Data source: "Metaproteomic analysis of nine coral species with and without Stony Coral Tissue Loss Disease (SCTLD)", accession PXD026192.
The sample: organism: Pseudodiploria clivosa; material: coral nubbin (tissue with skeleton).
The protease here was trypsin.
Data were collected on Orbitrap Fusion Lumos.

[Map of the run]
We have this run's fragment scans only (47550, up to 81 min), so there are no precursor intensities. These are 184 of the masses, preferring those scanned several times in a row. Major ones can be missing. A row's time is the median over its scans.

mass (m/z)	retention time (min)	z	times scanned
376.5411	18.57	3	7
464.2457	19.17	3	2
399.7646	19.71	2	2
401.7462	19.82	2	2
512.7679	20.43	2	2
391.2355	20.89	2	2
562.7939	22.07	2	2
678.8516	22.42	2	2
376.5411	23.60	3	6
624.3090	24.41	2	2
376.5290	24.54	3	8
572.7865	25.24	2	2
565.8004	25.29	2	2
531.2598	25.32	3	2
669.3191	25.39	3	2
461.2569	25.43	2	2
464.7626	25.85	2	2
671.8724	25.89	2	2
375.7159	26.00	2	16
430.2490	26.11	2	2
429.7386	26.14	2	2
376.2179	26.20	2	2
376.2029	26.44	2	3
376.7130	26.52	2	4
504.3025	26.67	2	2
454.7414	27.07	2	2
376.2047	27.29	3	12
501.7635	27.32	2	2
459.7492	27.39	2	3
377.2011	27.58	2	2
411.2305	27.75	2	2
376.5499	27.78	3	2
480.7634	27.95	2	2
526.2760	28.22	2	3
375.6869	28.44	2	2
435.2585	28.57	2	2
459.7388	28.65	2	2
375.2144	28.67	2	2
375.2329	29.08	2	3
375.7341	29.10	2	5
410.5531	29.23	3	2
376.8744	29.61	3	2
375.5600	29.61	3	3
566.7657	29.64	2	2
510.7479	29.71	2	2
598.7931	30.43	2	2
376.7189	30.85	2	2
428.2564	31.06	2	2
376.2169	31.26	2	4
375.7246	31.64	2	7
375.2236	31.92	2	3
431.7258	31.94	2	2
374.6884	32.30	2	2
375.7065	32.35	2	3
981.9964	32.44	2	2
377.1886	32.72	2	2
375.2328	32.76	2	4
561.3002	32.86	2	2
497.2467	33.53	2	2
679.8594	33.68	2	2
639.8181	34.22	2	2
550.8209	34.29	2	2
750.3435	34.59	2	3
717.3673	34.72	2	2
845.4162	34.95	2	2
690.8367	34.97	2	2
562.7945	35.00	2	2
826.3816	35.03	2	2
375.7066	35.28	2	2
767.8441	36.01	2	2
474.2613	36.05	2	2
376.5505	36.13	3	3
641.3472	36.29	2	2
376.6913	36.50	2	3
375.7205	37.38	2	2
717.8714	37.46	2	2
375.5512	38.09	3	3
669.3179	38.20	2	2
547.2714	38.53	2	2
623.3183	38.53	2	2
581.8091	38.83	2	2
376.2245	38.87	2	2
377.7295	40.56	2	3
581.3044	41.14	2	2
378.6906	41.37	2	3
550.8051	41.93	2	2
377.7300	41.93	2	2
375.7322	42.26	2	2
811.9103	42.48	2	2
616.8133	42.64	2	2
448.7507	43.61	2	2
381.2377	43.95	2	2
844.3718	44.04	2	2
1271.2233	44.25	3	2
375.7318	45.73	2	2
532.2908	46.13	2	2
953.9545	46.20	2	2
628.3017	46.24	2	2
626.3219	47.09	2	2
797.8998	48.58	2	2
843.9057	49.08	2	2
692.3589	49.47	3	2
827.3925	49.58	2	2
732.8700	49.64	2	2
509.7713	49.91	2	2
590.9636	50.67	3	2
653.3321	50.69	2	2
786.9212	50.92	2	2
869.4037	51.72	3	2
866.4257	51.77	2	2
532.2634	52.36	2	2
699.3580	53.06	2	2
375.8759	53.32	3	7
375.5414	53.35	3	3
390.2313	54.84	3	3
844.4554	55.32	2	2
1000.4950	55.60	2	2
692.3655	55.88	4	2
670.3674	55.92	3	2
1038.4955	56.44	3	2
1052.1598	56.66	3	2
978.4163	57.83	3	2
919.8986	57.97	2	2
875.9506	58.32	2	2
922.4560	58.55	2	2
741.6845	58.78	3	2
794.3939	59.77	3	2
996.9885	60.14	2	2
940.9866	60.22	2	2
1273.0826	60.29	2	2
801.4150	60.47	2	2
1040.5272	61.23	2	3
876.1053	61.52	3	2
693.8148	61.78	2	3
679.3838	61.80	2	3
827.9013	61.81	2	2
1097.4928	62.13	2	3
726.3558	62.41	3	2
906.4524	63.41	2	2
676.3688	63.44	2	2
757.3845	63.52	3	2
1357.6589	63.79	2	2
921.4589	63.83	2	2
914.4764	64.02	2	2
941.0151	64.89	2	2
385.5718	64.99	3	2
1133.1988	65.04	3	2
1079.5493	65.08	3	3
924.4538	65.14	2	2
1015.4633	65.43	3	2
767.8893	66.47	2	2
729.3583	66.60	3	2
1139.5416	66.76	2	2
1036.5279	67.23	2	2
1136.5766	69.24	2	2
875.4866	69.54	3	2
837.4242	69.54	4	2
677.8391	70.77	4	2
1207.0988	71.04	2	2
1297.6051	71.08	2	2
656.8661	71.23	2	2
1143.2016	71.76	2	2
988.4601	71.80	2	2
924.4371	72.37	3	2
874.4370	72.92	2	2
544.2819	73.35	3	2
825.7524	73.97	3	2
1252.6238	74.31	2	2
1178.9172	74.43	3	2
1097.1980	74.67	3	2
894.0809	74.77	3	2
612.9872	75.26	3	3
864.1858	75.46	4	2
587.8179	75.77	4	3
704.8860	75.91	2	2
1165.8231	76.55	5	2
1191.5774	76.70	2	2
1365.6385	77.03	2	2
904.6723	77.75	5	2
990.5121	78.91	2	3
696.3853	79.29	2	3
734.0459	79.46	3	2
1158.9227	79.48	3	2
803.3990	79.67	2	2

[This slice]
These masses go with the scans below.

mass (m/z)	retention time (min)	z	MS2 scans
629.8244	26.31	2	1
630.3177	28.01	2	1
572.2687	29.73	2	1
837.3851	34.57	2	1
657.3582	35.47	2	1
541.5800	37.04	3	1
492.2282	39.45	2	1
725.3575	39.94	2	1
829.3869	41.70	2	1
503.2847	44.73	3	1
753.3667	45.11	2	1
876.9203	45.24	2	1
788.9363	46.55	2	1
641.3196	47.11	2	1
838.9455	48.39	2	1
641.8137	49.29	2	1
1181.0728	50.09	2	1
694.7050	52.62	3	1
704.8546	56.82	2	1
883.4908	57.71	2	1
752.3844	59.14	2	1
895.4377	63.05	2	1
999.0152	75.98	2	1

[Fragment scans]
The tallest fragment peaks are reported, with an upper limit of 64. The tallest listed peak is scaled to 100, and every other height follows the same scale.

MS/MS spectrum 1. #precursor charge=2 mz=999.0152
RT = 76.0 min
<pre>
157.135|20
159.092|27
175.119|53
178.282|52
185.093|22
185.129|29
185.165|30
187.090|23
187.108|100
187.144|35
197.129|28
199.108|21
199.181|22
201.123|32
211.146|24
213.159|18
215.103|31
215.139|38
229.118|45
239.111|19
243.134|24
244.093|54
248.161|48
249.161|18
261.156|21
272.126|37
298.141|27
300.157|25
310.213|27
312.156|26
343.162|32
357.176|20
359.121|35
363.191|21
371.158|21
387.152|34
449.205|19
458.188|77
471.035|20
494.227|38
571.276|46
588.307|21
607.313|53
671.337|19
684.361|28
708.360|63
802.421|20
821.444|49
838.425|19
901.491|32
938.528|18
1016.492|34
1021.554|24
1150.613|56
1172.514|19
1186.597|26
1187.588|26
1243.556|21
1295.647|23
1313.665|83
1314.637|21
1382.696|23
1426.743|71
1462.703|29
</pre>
Labelled peaks:
248.16	y2
363.19	y3
494.23	y4
607.31	y5
708.36	y6
821.44	y7
1021.55	y9
1150.61	y10
1313.67	y11
1426.74	y12
215.10	b2
272.13	b3
387.15	b4
458.19	b5
571.28	b6
684.36	b7
1295.65	y11-H2O
187.11	a2
157.14	AI-CO internal
185.13	AI internal
185.17	VL-CO internal
187.14	LT-CO internal
197.13	LT-H2O internal
201.12	TV internal
213.16	VL internal
215.14	LT internal
244.09	GN(deam)A internal
300.16	N(deam)AI internal
343.16	VGN(deam)A internal
357.18	GN(deam)AI internal
Shortlist:
* N(deam)VGN(deam)AILYETVLTIMDTK: firm

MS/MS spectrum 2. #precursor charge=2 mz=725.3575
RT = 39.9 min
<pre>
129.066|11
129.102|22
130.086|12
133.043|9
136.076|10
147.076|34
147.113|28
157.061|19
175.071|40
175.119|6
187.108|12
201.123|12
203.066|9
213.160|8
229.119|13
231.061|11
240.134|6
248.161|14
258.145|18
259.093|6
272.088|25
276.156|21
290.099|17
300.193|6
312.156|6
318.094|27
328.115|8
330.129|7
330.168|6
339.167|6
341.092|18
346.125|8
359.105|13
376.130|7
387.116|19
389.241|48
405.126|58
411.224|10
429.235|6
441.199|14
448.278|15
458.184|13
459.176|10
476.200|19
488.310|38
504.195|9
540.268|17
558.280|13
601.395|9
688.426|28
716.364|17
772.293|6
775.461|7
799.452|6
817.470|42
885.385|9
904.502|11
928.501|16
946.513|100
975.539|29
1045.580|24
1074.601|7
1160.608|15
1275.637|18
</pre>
Labelled peaks: no ion series assigned
Shortlist: no peptide assigned

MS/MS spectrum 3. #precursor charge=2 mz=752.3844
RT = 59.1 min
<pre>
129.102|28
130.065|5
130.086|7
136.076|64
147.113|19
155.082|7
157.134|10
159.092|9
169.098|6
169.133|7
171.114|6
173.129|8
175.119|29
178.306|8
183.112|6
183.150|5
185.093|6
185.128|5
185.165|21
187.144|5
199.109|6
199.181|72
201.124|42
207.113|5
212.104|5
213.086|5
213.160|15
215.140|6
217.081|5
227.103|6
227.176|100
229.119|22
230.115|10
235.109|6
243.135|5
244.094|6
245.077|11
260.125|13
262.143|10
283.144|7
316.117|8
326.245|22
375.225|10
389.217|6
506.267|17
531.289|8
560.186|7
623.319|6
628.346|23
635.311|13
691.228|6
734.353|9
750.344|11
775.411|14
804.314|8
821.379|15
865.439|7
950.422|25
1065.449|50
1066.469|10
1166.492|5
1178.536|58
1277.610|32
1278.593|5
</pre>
Labelled peaks:
147.11	y1
262.14	y2
375.23	y3
506.27	y4
635.31	y5
750.34	y6
821.38	y7
950.42	y8
1065.45	y9
1178.54	y10
1277.61	y11
227.18	b2
326.25	b3
129.10	y1-H2O
130.09	y1-NH3
199.18	a2
185.17	LV-CO internal
201.12	LD-CO internal
213.16	LV internal
229.12	LD internal
245.08	DE internal
316.12	DEA internal
Shortlist:
* LLVLDEADEMLN(deam)K: firm

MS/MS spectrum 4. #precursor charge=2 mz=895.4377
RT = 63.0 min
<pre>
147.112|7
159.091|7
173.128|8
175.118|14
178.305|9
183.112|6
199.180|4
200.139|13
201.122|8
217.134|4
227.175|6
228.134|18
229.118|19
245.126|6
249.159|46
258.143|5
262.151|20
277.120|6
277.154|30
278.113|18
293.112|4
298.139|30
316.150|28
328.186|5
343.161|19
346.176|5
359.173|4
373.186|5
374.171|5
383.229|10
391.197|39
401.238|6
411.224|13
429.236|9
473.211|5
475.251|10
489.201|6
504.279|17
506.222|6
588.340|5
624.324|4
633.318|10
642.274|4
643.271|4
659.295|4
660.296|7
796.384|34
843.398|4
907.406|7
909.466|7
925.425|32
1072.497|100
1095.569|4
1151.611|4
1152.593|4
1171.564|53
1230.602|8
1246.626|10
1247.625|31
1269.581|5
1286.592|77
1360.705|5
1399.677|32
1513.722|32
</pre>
Labelled peaks: no ion series assigned
Shortlist: no peptide assigned

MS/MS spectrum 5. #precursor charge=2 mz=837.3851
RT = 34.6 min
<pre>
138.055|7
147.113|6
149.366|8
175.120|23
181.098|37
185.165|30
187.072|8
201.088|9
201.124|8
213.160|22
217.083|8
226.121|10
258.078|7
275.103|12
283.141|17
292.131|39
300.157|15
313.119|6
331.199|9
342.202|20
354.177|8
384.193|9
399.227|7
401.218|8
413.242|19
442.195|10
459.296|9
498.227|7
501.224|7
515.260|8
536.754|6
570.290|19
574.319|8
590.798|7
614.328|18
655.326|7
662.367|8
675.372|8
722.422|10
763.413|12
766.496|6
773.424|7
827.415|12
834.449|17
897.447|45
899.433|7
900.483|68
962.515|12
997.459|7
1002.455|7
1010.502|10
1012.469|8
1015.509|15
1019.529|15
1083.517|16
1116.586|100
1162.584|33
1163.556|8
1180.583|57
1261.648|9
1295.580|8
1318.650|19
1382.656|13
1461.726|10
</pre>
Labelled peaks:
175.12	y1
655.33	y5
827.42	y7
1083.52	y10
1180.58	y11
590.80	y11^2
1295.58	y12
1382.66	y13
292.13	b2
662.37	y6-CH4SO
763.41	y7-CH4SO
834.45	y8-CH4SO
962.52	y9-CH4SO
1019.53	y10-CH4SO
1116.59	y11-CH4SO
1162.58	y11-H2O
1163.56	y11-NH3
1318.65	y13-CH4SO
275.10	b2-NH3
283.14	PGQ internal
354.18	PGQA internal
Shortlist:
* YQSDPGQATAYM(ox)LGR: firm

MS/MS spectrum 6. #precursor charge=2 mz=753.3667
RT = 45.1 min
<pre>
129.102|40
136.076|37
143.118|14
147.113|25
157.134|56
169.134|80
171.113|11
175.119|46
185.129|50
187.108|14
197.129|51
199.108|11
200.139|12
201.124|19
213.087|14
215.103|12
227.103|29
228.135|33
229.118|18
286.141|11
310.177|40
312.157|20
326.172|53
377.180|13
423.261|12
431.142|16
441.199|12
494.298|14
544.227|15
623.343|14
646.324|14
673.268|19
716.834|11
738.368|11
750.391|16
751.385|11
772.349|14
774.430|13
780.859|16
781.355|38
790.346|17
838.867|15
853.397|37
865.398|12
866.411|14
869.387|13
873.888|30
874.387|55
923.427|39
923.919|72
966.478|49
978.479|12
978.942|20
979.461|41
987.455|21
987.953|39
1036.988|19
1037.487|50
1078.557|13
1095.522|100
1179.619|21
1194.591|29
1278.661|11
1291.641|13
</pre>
Labelled peaks:
147.11	y1
310.18	y2
423.26	y3
494.30	y4
623.34	y5
738.37	y6
853.40	y7
966.48	y8
1095.52	y9
1194.59	y10
1291.64	y11
646.32	y11^2
215.10	b2
312.16	b3
129.10	y1-H2O
865.40	b8-H2O
187.11	a2
326.17	PVE internal
431.14	DDEA internal
441.20	DPVE internal
136.08	imm. Y
Shortlist:
* VDPVEIDDEAIYK: good

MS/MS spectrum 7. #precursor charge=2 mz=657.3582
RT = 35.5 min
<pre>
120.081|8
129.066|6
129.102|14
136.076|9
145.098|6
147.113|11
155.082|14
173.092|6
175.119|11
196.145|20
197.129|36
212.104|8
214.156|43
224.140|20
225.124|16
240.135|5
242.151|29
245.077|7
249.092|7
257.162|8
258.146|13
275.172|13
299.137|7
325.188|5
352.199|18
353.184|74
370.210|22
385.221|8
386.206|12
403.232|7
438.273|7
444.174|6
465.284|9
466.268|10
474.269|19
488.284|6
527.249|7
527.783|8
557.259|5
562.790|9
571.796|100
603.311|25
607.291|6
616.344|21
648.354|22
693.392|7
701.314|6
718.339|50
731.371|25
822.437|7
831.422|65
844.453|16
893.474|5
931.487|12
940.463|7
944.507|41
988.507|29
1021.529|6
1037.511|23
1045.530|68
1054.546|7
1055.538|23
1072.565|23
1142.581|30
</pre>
Labelled peaks:
147.11	y1
275.17	y2
403.23	y3
474.27	y4
603.31	y5
718.34	y6
831.42	y7
944.51	y8
1072.57	y9
242.15	b2
370.21	b3
129.10	y1-H2O
257.16	y2-H2O
258.15	y2-NH3
385.22	y3-H2O
386.21	y3-NH3
701.31	y6-NH3
1055.54	y9-NH3
527.78	y9-H2O^2
224.14	b2-H2O
225.12	b2-NH3
352.20	b3-H2O
353.18	b3-NH3
465.28	b4-H2O
466.27	b4-NH3
693.39	b6-H2O
822.44	b7-H2O
893.47	b8-H2O
1021.53	b9-H2O
214.16	a2
648.35	precursor-H2O^2
245.08	DE internal
444.17	DEAQ internal
Shortlist:
* QLQIIDEAQQK: firm

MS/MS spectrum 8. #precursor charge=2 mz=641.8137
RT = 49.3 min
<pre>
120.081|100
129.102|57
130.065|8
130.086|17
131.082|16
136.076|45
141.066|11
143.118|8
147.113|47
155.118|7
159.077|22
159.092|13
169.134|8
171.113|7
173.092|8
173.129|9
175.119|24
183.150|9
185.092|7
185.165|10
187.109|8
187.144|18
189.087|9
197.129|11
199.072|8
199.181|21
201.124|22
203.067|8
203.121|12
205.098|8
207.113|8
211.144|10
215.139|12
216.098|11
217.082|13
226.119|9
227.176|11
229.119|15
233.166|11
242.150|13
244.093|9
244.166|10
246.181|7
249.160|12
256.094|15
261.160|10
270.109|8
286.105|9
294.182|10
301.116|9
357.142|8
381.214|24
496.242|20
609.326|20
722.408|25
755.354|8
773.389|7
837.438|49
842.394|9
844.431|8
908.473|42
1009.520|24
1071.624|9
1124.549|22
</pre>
Labelled peaks:
147.11	y1
294.18	y2
381.21	y3
496.24	y4
609.33	y5
722.41	y6
837.44	y7
908.47	y8
1009.52	y9
1124.55	y10
159.08	b2
129.10	y1-H2O
130.09	y1-NH3
141.07	b2-H2O
256.09	b3-H2O
357.14	b4-H2O
131.08	a2
173.09	TA internal
189.09	N(deam)T-CO internal
199.07	N(deam)T-H2O internal
199.18	LL-CO internal
201.12	DL-CO internal
203.07	SN(deam) internal
217.08	N(deam)T internal
227.18	LL internal
229.12	DL internal
120.08	imm. F
Shortlist:
* ASN(deam)TADLLN(deam)SFK: firm

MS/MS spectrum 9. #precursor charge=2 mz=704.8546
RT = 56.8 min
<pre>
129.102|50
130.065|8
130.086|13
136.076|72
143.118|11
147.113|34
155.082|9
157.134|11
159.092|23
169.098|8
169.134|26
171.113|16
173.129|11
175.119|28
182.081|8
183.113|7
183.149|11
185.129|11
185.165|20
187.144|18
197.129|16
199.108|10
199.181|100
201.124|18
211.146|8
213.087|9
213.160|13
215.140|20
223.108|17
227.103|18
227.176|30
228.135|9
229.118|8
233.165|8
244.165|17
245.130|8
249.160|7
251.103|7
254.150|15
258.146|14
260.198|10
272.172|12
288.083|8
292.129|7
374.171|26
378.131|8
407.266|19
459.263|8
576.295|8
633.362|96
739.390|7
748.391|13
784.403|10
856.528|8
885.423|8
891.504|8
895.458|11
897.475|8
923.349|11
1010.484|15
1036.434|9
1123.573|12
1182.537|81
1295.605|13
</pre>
Labelled peaks:
147.11	y1
260.20	y2
407.27	y3
633.36	y5
748.39	y6
895.46	y7
1010.48	y8
1182.54	y10
227.18	b2
129.10	y1-H2O
130.09	y1-NH3
199.18	a2
288.08	GN(deam)N(deam) internal
374.17	PEF internal
378.13	N(deam)N(deam)F internal
Shortlist:
* LLGN(deam)N(deam)FDPEFIK: firm

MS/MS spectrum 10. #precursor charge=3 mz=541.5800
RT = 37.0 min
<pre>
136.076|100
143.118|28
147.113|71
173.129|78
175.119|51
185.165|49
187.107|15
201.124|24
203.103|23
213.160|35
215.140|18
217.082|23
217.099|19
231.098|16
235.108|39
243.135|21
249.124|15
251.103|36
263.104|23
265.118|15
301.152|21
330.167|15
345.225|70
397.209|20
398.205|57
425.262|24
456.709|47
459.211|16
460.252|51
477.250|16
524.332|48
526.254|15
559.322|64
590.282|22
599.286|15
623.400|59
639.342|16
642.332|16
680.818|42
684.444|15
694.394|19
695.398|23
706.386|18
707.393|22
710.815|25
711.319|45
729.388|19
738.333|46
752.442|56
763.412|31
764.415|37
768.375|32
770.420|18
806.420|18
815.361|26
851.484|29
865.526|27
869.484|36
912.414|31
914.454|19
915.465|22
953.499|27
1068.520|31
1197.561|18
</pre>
Labelled peaks:
147.11	y1
397.21	y3
526.25	y4
639.34	y5
768.38	y6
953.50	y8
477.25	y8^2
1068.52	y9
1197.56	y10
599.29	y10^2
680.82	y11^2
738.33	y12^2
263.10	b2
590.28	y10-H2O^2
235.11	a2
301.15	DGK internal
330.17	LES internal
459.21	ELES internal
136.08	imm. Y
Shortlist:
* FDYEDGKELESYK: firm

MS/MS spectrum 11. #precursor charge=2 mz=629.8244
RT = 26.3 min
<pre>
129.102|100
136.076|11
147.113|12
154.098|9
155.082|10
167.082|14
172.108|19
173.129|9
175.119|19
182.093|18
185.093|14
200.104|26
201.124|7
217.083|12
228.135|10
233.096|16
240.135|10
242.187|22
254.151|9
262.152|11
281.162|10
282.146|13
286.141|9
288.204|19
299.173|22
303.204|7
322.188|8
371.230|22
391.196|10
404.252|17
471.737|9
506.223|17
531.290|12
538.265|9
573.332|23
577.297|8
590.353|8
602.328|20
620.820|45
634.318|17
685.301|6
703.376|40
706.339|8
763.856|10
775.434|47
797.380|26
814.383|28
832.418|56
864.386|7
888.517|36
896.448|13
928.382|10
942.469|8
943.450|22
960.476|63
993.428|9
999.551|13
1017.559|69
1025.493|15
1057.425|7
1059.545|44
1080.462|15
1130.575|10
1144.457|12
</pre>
Labelled peaks:
175.12	y1
288.20	y2
531.29	y4
602.33	y5
703.38	y6
832.42	y7
960.48	y8
1059.55	y9
1130.58	y10
200.10	b2
299.17	b3
942.47	y8-H2O
943.45	y8-NH3
471.74	y8-H2O^2
182.09	b2-H2O
281.16	b3-H2O
282.15	b3-NH3
538.27	b5-H2O
172.11	a2
620.82	precursor-H2O^2
Shortlist:
* QAVQETANELR: firm

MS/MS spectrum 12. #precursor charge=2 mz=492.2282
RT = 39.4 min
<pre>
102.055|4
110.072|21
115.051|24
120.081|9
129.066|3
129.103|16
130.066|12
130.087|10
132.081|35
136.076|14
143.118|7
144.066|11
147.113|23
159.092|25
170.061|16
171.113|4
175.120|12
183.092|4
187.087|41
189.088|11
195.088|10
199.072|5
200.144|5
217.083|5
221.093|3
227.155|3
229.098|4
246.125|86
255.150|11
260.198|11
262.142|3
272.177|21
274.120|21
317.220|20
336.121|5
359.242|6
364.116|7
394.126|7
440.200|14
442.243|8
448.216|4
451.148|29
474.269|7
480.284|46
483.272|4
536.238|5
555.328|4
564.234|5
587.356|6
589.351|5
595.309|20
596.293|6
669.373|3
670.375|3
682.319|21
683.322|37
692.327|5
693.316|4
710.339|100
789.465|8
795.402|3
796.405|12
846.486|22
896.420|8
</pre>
Labelled peaks:
147.11	y1
260.20	y2
317.22	y3
480.28	y4
595.31	y5
710.34	y6
896.42	y7
274.12	b2
129.10	y1-H2O
130.09	y1-NH3
692.33	y6-H2O
693.32	y6-NH3
440.20	y7-NH3^2
246.13	a2
143.12	GI-CO internal
171.11	GI internal
221.09	YG internal
336.12	DYG internal
394.13	DDY internal
451.15	DDYG internal
136.08	imm. Y
159.09	imm. W
Shortlist:
* SWDDYGIK: firm

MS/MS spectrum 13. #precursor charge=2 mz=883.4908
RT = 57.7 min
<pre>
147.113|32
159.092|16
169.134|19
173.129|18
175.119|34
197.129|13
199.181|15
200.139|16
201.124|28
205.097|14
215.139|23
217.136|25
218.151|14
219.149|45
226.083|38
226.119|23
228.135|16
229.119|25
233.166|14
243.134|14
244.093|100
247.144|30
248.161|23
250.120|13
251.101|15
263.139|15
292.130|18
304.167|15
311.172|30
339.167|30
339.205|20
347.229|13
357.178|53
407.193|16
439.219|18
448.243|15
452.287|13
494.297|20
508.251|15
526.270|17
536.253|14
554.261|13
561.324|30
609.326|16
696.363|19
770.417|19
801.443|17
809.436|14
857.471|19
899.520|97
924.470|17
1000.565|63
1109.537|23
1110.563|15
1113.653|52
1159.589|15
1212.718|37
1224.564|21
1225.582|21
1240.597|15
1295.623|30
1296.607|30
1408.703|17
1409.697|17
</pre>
Labelled peaks:
147.11	y1
218.15	y2
448.24	y4
561.32	y5
899.52	y8
1000.57	y9
1113.65	y10
1212.72	y11
247.14	b2
304.17	b3
554.26	b5
200.14	y2-H2O
201.12	y2-NH3
536.25	b5-H2O
219.15	a2
526.27	a5
292.13	FGS internal
339.21	PQL internal
407.19	GSYV internal
452.29	PQLL internal
Shortlist:
* VFGSYVITPQLLTEAK: firm

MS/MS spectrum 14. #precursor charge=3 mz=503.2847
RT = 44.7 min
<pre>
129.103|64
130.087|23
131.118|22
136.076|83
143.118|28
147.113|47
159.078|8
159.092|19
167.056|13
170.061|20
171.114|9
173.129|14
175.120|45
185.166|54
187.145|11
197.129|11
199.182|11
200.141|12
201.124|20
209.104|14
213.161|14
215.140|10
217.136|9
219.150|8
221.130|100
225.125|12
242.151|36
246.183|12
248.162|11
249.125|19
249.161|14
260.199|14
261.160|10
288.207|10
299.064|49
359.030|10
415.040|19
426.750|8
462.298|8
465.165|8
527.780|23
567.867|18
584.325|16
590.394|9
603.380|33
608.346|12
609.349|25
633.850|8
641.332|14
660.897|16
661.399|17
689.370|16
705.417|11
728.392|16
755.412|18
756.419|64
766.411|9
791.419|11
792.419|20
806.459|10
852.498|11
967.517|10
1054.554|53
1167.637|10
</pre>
Labelled peaks:
147.11	y1
248.16	y2
462.30	y4
590.39	y5
705.42	y6
852.50	y7
426.75	y7^2
967.52	y8
1054.55	y9
527.78	y9^2
1167.64	y10
584.33	y10^2
633.85	y11^2
242.15	b2
129.10	y1-H2O
130.09	y1-NH3
689.37	y12-NH3^2
225.13	b2-NH3
465.17	SDFD internal
Shortlist:
* LQVISDFDKTLTK: firm

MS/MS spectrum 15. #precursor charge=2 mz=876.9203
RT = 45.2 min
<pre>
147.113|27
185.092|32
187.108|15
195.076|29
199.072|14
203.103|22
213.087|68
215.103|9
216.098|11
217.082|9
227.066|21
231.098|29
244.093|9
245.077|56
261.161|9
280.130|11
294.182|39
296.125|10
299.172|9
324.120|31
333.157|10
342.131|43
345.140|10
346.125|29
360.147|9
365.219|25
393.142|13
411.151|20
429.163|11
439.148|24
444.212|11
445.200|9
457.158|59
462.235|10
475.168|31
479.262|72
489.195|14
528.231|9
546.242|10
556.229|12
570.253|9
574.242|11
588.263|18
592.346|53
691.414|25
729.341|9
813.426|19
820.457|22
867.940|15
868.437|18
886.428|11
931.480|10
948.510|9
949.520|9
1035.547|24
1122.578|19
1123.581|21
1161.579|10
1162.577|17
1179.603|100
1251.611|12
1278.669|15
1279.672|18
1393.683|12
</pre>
Labelled peaks:
147.11	y1
294.18	y2
365.22	y3
479.26	y4
592.35	y5
691.41	y6
820.46	y7
948.51	y8
1035.55	y9
1122.58	y10
1179.60	y11
1278.67	y12
231.10	b2
475.17	b4
574.24	b5
462.24	y4-NH3
1162.58	y11-NH3
213.09	b2-H2O
342.13	b3-H2O
457.16	b4-H2O
556.23	b5-H2O
203.10	a2
546.24	a5
187.11	N(deam)V-CO internal
215.10	N(deam)V internal
216.10	SQ internal
217.08	EN(deam)-CO internal
227.07	EN(deam)-H2O internal
245.08	EN(deam) internal
299.17	INA internal
333.16	NAF internal
345.14	SQE internal
346.13	TEN(deam) internal
444.21	SQEV internal
949.52	y8+i
1123.58	y10+i
1279.67	y12+i
Shortlist:
* ETEN(deam)VGSSQEVINAFK: firm

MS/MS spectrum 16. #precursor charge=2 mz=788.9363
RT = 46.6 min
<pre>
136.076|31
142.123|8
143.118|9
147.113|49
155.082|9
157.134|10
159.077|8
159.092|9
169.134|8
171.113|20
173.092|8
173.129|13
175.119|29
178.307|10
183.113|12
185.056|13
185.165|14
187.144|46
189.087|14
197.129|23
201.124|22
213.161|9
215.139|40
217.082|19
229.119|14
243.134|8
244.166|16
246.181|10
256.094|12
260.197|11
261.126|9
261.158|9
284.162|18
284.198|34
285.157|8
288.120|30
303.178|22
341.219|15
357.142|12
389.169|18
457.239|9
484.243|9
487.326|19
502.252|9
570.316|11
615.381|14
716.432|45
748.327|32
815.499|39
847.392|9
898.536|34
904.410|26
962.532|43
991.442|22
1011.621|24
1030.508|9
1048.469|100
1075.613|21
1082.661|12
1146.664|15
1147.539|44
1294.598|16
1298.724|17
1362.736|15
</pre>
Labelled peaks:
147.11	y1
246.18	y2
487.33	y4
615.38	y5
716.43	y6
815.50	y7
962.53	y8
1075.61	y9
1146.66	y10
1362.74	y12
215.14	b2
502.25	b5
898.54	y8-CH4SO
1011.62	y9-CH4SO
1082.66	y10-CH4SO
1298.72	y12-CH4SO
197.13	b2-H2O
284.16	b3-H2O
484.24	b5-H2O
187.14	a2
288.12	SEA internal
341.22	QLV internal
389.17	TSEA internal
457.24	VTQQ internal
Shortlist:
* ITSEALM(ox)VTQQLVK: firm
Likely interfering peptide: GLLFVGSGVSGGEDGAR (2+), giving b2 171.11, y1 175.12, b3 284.20, y3 303.18, y8 748.33, y9 847.39, y10 904.41, y11 991.44, y12 1048.47, y13 1147.54, y14 1294.60

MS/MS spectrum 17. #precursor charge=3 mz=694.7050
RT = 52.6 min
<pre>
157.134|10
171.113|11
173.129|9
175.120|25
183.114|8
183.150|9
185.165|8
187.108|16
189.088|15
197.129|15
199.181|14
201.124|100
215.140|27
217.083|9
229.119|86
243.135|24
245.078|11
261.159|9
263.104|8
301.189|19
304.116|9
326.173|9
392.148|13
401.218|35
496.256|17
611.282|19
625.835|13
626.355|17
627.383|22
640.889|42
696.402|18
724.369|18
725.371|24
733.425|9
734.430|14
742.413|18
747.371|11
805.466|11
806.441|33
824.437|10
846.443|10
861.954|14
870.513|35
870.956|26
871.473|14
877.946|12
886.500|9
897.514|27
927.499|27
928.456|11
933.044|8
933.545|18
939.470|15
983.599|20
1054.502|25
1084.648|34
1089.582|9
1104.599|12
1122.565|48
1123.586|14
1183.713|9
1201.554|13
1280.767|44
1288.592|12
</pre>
Labelled peaks: no ion series assigned
Shortlist: no reliable match

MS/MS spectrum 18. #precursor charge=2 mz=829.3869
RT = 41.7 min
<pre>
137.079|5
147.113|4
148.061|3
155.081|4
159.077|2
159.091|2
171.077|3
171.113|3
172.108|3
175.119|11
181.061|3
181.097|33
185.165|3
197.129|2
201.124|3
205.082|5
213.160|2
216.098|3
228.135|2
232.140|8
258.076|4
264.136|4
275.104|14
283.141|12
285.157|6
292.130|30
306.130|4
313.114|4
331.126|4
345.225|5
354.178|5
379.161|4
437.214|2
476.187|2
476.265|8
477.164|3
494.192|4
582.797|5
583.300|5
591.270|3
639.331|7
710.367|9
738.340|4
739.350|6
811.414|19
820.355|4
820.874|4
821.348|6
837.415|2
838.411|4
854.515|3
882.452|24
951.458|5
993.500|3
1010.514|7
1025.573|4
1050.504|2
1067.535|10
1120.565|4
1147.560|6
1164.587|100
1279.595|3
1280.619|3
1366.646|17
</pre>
Against scan 5, the neutral mass is about 16.00 Da lighter. The peaks in common include that scan's b2 and y1. Shifted by that mass, divided by the ion's charge: scan 5's y5 to 639.33, y7 to 811.41, y10 to 1067.54, y11 to 1164.59, y11^2 to 582.80.
Labelled peaks:
175.12	y1
232.14	y2
345.23	y3
476.27	y4
639.33	y5
710.37	y6
811.41	y7
882.45	y8
1010.51	y9
1067.54	y10
1164.59	y11
582.80	y11^2
1366.65	y13
292.13	b2
379.16	b3
494.19	b4
1050.50	y10-NH3
1147.56	y11-NH3
739.35	y14-NH3^2
275.10	b2-NH3
477.16	b4-NH3
264.14	a2
820.87	precursor-NH3^2
155.08	PG internal
171.11	LG internal
216.10	QS internal
283.14	PGQ internal
313.11	QSD-H2O internal
331.13	QSD internal
354.18	PGQA internal
583.30	y11^2+i
Shortlist:
* YQSDPGQATAYMLGR: firm

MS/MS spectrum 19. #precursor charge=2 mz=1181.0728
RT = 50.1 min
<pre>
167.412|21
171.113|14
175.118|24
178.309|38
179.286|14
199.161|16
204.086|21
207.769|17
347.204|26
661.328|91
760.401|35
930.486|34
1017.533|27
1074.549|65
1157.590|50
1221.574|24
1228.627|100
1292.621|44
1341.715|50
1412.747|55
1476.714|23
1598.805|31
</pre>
Labelled peaks:
175.12	y1
347.20	y3
661.33	y6
760.40	y7
930.49	y9
1017.53	y10
1074.55	y11
1221.57	y12
1292.62	y13
171.11	b2
1157.59	y12-CH4SO
1228.63	y13-CH4SO
1341.72	y14-CH4SO
1412.75	y15-CH4SO
1598.81	y17-CH4SO
Shortlist:
* GLGLDENGEALAM(ox)GSGLVGQETAR: good

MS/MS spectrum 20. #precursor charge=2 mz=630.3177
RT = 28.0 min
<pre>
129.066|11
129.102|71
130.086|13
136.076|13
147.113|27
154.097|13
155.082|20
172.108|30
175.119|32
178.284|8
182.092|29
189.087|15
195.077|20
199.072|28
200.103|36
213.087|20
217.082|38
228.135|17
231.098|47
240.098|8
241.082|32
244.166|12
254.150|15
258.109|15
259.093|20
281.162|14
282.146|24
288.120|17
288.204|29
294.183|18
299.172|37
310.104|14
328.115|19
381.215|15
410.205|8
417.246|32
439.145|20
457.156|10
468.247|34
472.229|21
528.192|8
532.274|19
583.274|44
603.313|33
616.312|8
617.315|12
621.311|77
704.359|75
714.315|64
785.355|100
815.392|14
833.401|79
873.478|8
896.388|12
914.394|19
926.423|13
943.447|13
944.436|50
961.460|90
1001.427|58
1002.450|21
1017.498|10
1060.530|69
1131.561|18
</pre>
Relative to scan 11, this peptide measures about 0.99 Da heavier. Recurring here: that scan's b2, b3, y1 and y2. Moved by the same mass: that scan's y4 to 532.27, y5 to 603.31, y6 to 704.36, y7 to 833.40, y8 to 961.46.
Labelled peaks:
175.12	y1
288.20	y2
417.25	y3
532.27	y4
603.31	y5
704.36	y6
833.40	y7
961.46	y8
1060.53	y9
1131.56	y10
200.10	b2
299.17	b3
815.39	y7-H2O
943.45	y8-H2O
944.44	y8-NH3
472.23	y8-H2O^2
182.09	b2-H2O
281.16	b3-H2O
282.15	b3-NH3
410.21	b4-NH3
172.11	a2
621.31	precursor-H2O^2
213.09	ET-H2O internal
228.14	VQ internal
231.10	ET internal
240.10	QE-H2O internal
258.11	QE internal
288.12	TAN(deam) internal
Shortlist:
* QAVQETAN(deam)ELR: firm

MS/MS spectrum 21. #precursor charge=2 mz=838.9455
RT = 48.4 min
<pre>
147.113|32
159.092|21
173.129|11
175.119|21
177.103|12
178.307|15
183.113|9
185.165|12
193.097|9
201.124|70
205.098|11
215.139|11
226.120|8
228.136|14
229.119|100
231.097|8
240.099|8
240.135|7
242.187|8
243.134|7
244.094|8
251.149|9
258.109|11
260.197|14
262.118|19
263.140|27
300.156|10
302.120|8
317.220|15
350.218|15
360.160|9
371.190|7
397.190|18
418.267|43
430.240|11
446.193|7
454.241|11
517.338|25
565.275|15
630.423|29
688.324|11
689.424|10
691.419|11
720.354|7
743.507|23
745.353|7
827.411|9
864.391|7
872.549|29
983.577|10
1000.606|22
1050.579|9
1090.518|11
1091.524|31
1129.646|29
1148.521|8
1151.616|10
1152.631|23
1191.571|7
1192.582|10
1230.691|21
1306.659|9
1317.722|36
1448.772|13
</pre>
Labelled peaks:
147.11	y1
260.20	y2
317.22	y3
418.27	y4
517.34	y5
630.42	y6
743.51	y7
872.55	y8
1000.61	y9
1129.65	y10
1230.69	y11
1317.72	y12
1448.77	y13
229.12	b2
360.16	b3
242.19	y2-H2O
983.58	y9-NH3
201.12	a2
215.14	EI-CO internal
231.10	TE internal
240.10	EQ-H2O internal
243.13	EI internal
258.11	EQ internal
446.19	STEQ internal
Shortlist:
* VEMSTEQEILVTGIK: firm

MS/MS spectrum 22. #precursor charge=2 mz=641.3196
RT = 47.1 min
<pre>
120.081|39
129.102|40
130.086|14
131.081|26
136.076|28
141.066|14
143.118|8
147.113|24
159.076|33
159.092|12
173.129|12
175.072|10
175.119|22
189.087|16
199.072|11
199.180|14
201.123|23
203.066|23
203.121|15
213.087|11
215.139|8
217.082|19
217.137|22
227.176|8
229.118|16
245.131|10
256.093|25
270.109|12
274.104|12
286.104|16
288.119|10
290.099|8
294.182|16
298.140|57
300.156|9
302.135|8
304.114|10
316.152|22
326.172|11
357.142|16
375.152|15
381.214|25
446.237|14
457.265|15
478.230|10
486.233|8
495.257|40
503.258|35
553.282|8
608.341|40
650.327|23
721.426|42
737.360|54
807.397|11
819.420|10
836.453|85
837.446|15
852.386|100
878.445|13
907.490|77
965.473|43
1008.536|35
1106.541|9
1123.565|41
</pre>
Compared with scan 8, this peptide measures about 0.99 Da lighter. The peaks in common include that scan's b2, y1, y2 and y3. Shifted by that mass: scan 8's y4 to 495.26, y5 to 608.34, y6 to 721.43, y7 to 836.45, y8 to 907.49.
Labelled peaks:
147.11	y1
294.18	y2
381.21	y3
495.26	y4
608.34	y5
721.43	y6
836.45	y7
907.49	y8
1008.54	y9
1123.57	y10
159.08	b2
274.10	b3
375.15	b4
129.10	y1-H2O
130.09	y1-NH3
478.23	y4-NH3
819.42	y7-NH3
1106.54	y10-NH3
553.28	y10-H2O^2
141.07	b2-H2O
256.09	b3-H2O
357.14	b4-H2O
131.08	a2
175.07	SN(deam)-CO internal
189.09	N(deam)T-CO internal
199.07	N(deam)T-H2O internal
199.18	LL-CO internal
201.12	DL-CO internal
203.07	SN(deam) internal
217.08	N(deam)T internal
227.18	LL internal
229.12	DL internal
270.11	N(deam)TA-H2O internal
286.10	SN(deam)T-H2O internal
288.12	N(deam)TA internal
300.16	ADL internal
304.11	SN(deam)T internal
120.08	imm. F
Shortlist:
* ASN(deam)TADLLNSFK: firm

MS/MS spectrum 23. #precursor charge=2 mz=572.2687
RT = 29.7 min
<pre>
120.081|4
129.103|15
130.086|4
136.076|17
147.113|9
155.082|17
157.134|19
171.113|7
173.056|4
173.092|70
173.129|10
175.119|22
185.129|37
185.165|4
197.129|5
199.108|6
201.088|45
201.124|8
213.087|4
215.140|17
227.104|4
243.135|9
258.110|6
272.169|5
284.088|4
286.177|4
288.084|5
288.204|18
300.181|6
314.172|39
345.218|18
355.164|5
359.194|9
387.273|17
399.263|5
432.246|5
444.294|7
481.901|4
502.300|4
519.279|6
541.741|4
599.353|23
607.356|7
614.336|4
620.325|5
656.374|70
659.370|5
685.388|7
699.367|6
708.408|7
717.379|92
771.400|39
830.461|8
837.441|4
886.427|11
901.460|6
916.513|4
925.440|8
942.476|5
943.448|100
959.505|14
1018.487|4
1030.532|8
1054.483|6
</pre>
Labelled peaks:
175.12	y1
288.20	y2
387.27	y3
502.30	y4
599.35	y5
300.18	y5^2
656.37	y6
771.40	y7
886.43	y8
943.45	y9
201.09	b2
258.11	b3
925.44	y9-H2O
1054.48	y10-H2O
173.09	a2
155.08	GP internal
173.06	GD internal
213.09	PD internal
288.08	GDD internal
Shortlist:
* AEGDDGPDVLR: firm

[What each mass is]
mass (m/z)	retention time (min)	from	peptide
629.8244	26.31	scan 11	QAVQETANELR
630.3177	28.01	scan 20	QAVQETAN(deam)ELR
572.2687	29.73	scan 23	AEGDDGPDVLR
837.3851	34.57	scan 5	YQSDPGQATAYM(ox)LGR
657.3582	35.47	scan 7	QLQIIDEAQQK
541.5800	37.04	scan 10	FDYEDGKELESYK
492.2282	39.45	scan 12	SWDDYGIK
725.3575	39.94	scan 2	no label
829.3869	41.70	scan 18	YQSDPGQATAYMLGR
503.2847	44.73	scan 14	LQVISDFDKTLTK
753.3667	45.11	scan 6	VDPVEIDDEAIYK
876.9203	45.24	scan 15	ETEN(deam)VGSSQEVINAFK
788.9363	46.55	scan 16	ITSEALM(ox)VTQQLVK
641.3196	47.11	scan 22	ASN(deam)TADLLNSFK
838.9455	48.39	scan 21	VEMSTEQEILVTGIK
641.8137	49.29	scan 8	ASN(deam)TADLLN(deam)SFK
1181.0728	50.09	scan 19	GLGLDENGEALAM(ox)GSGLVGQETAR
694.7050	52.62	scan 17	no label
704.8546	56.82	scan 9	LLGN(deam)N(deam)FDPEFIK
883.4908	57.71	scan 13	VFGSYVITPQLLTEAK
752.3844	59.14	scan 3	LLVLDEADEMLN(deam)K
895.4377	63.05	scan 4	no label
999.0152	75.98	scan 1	N(deam)VGN(deam)AILYETVLTIMDTK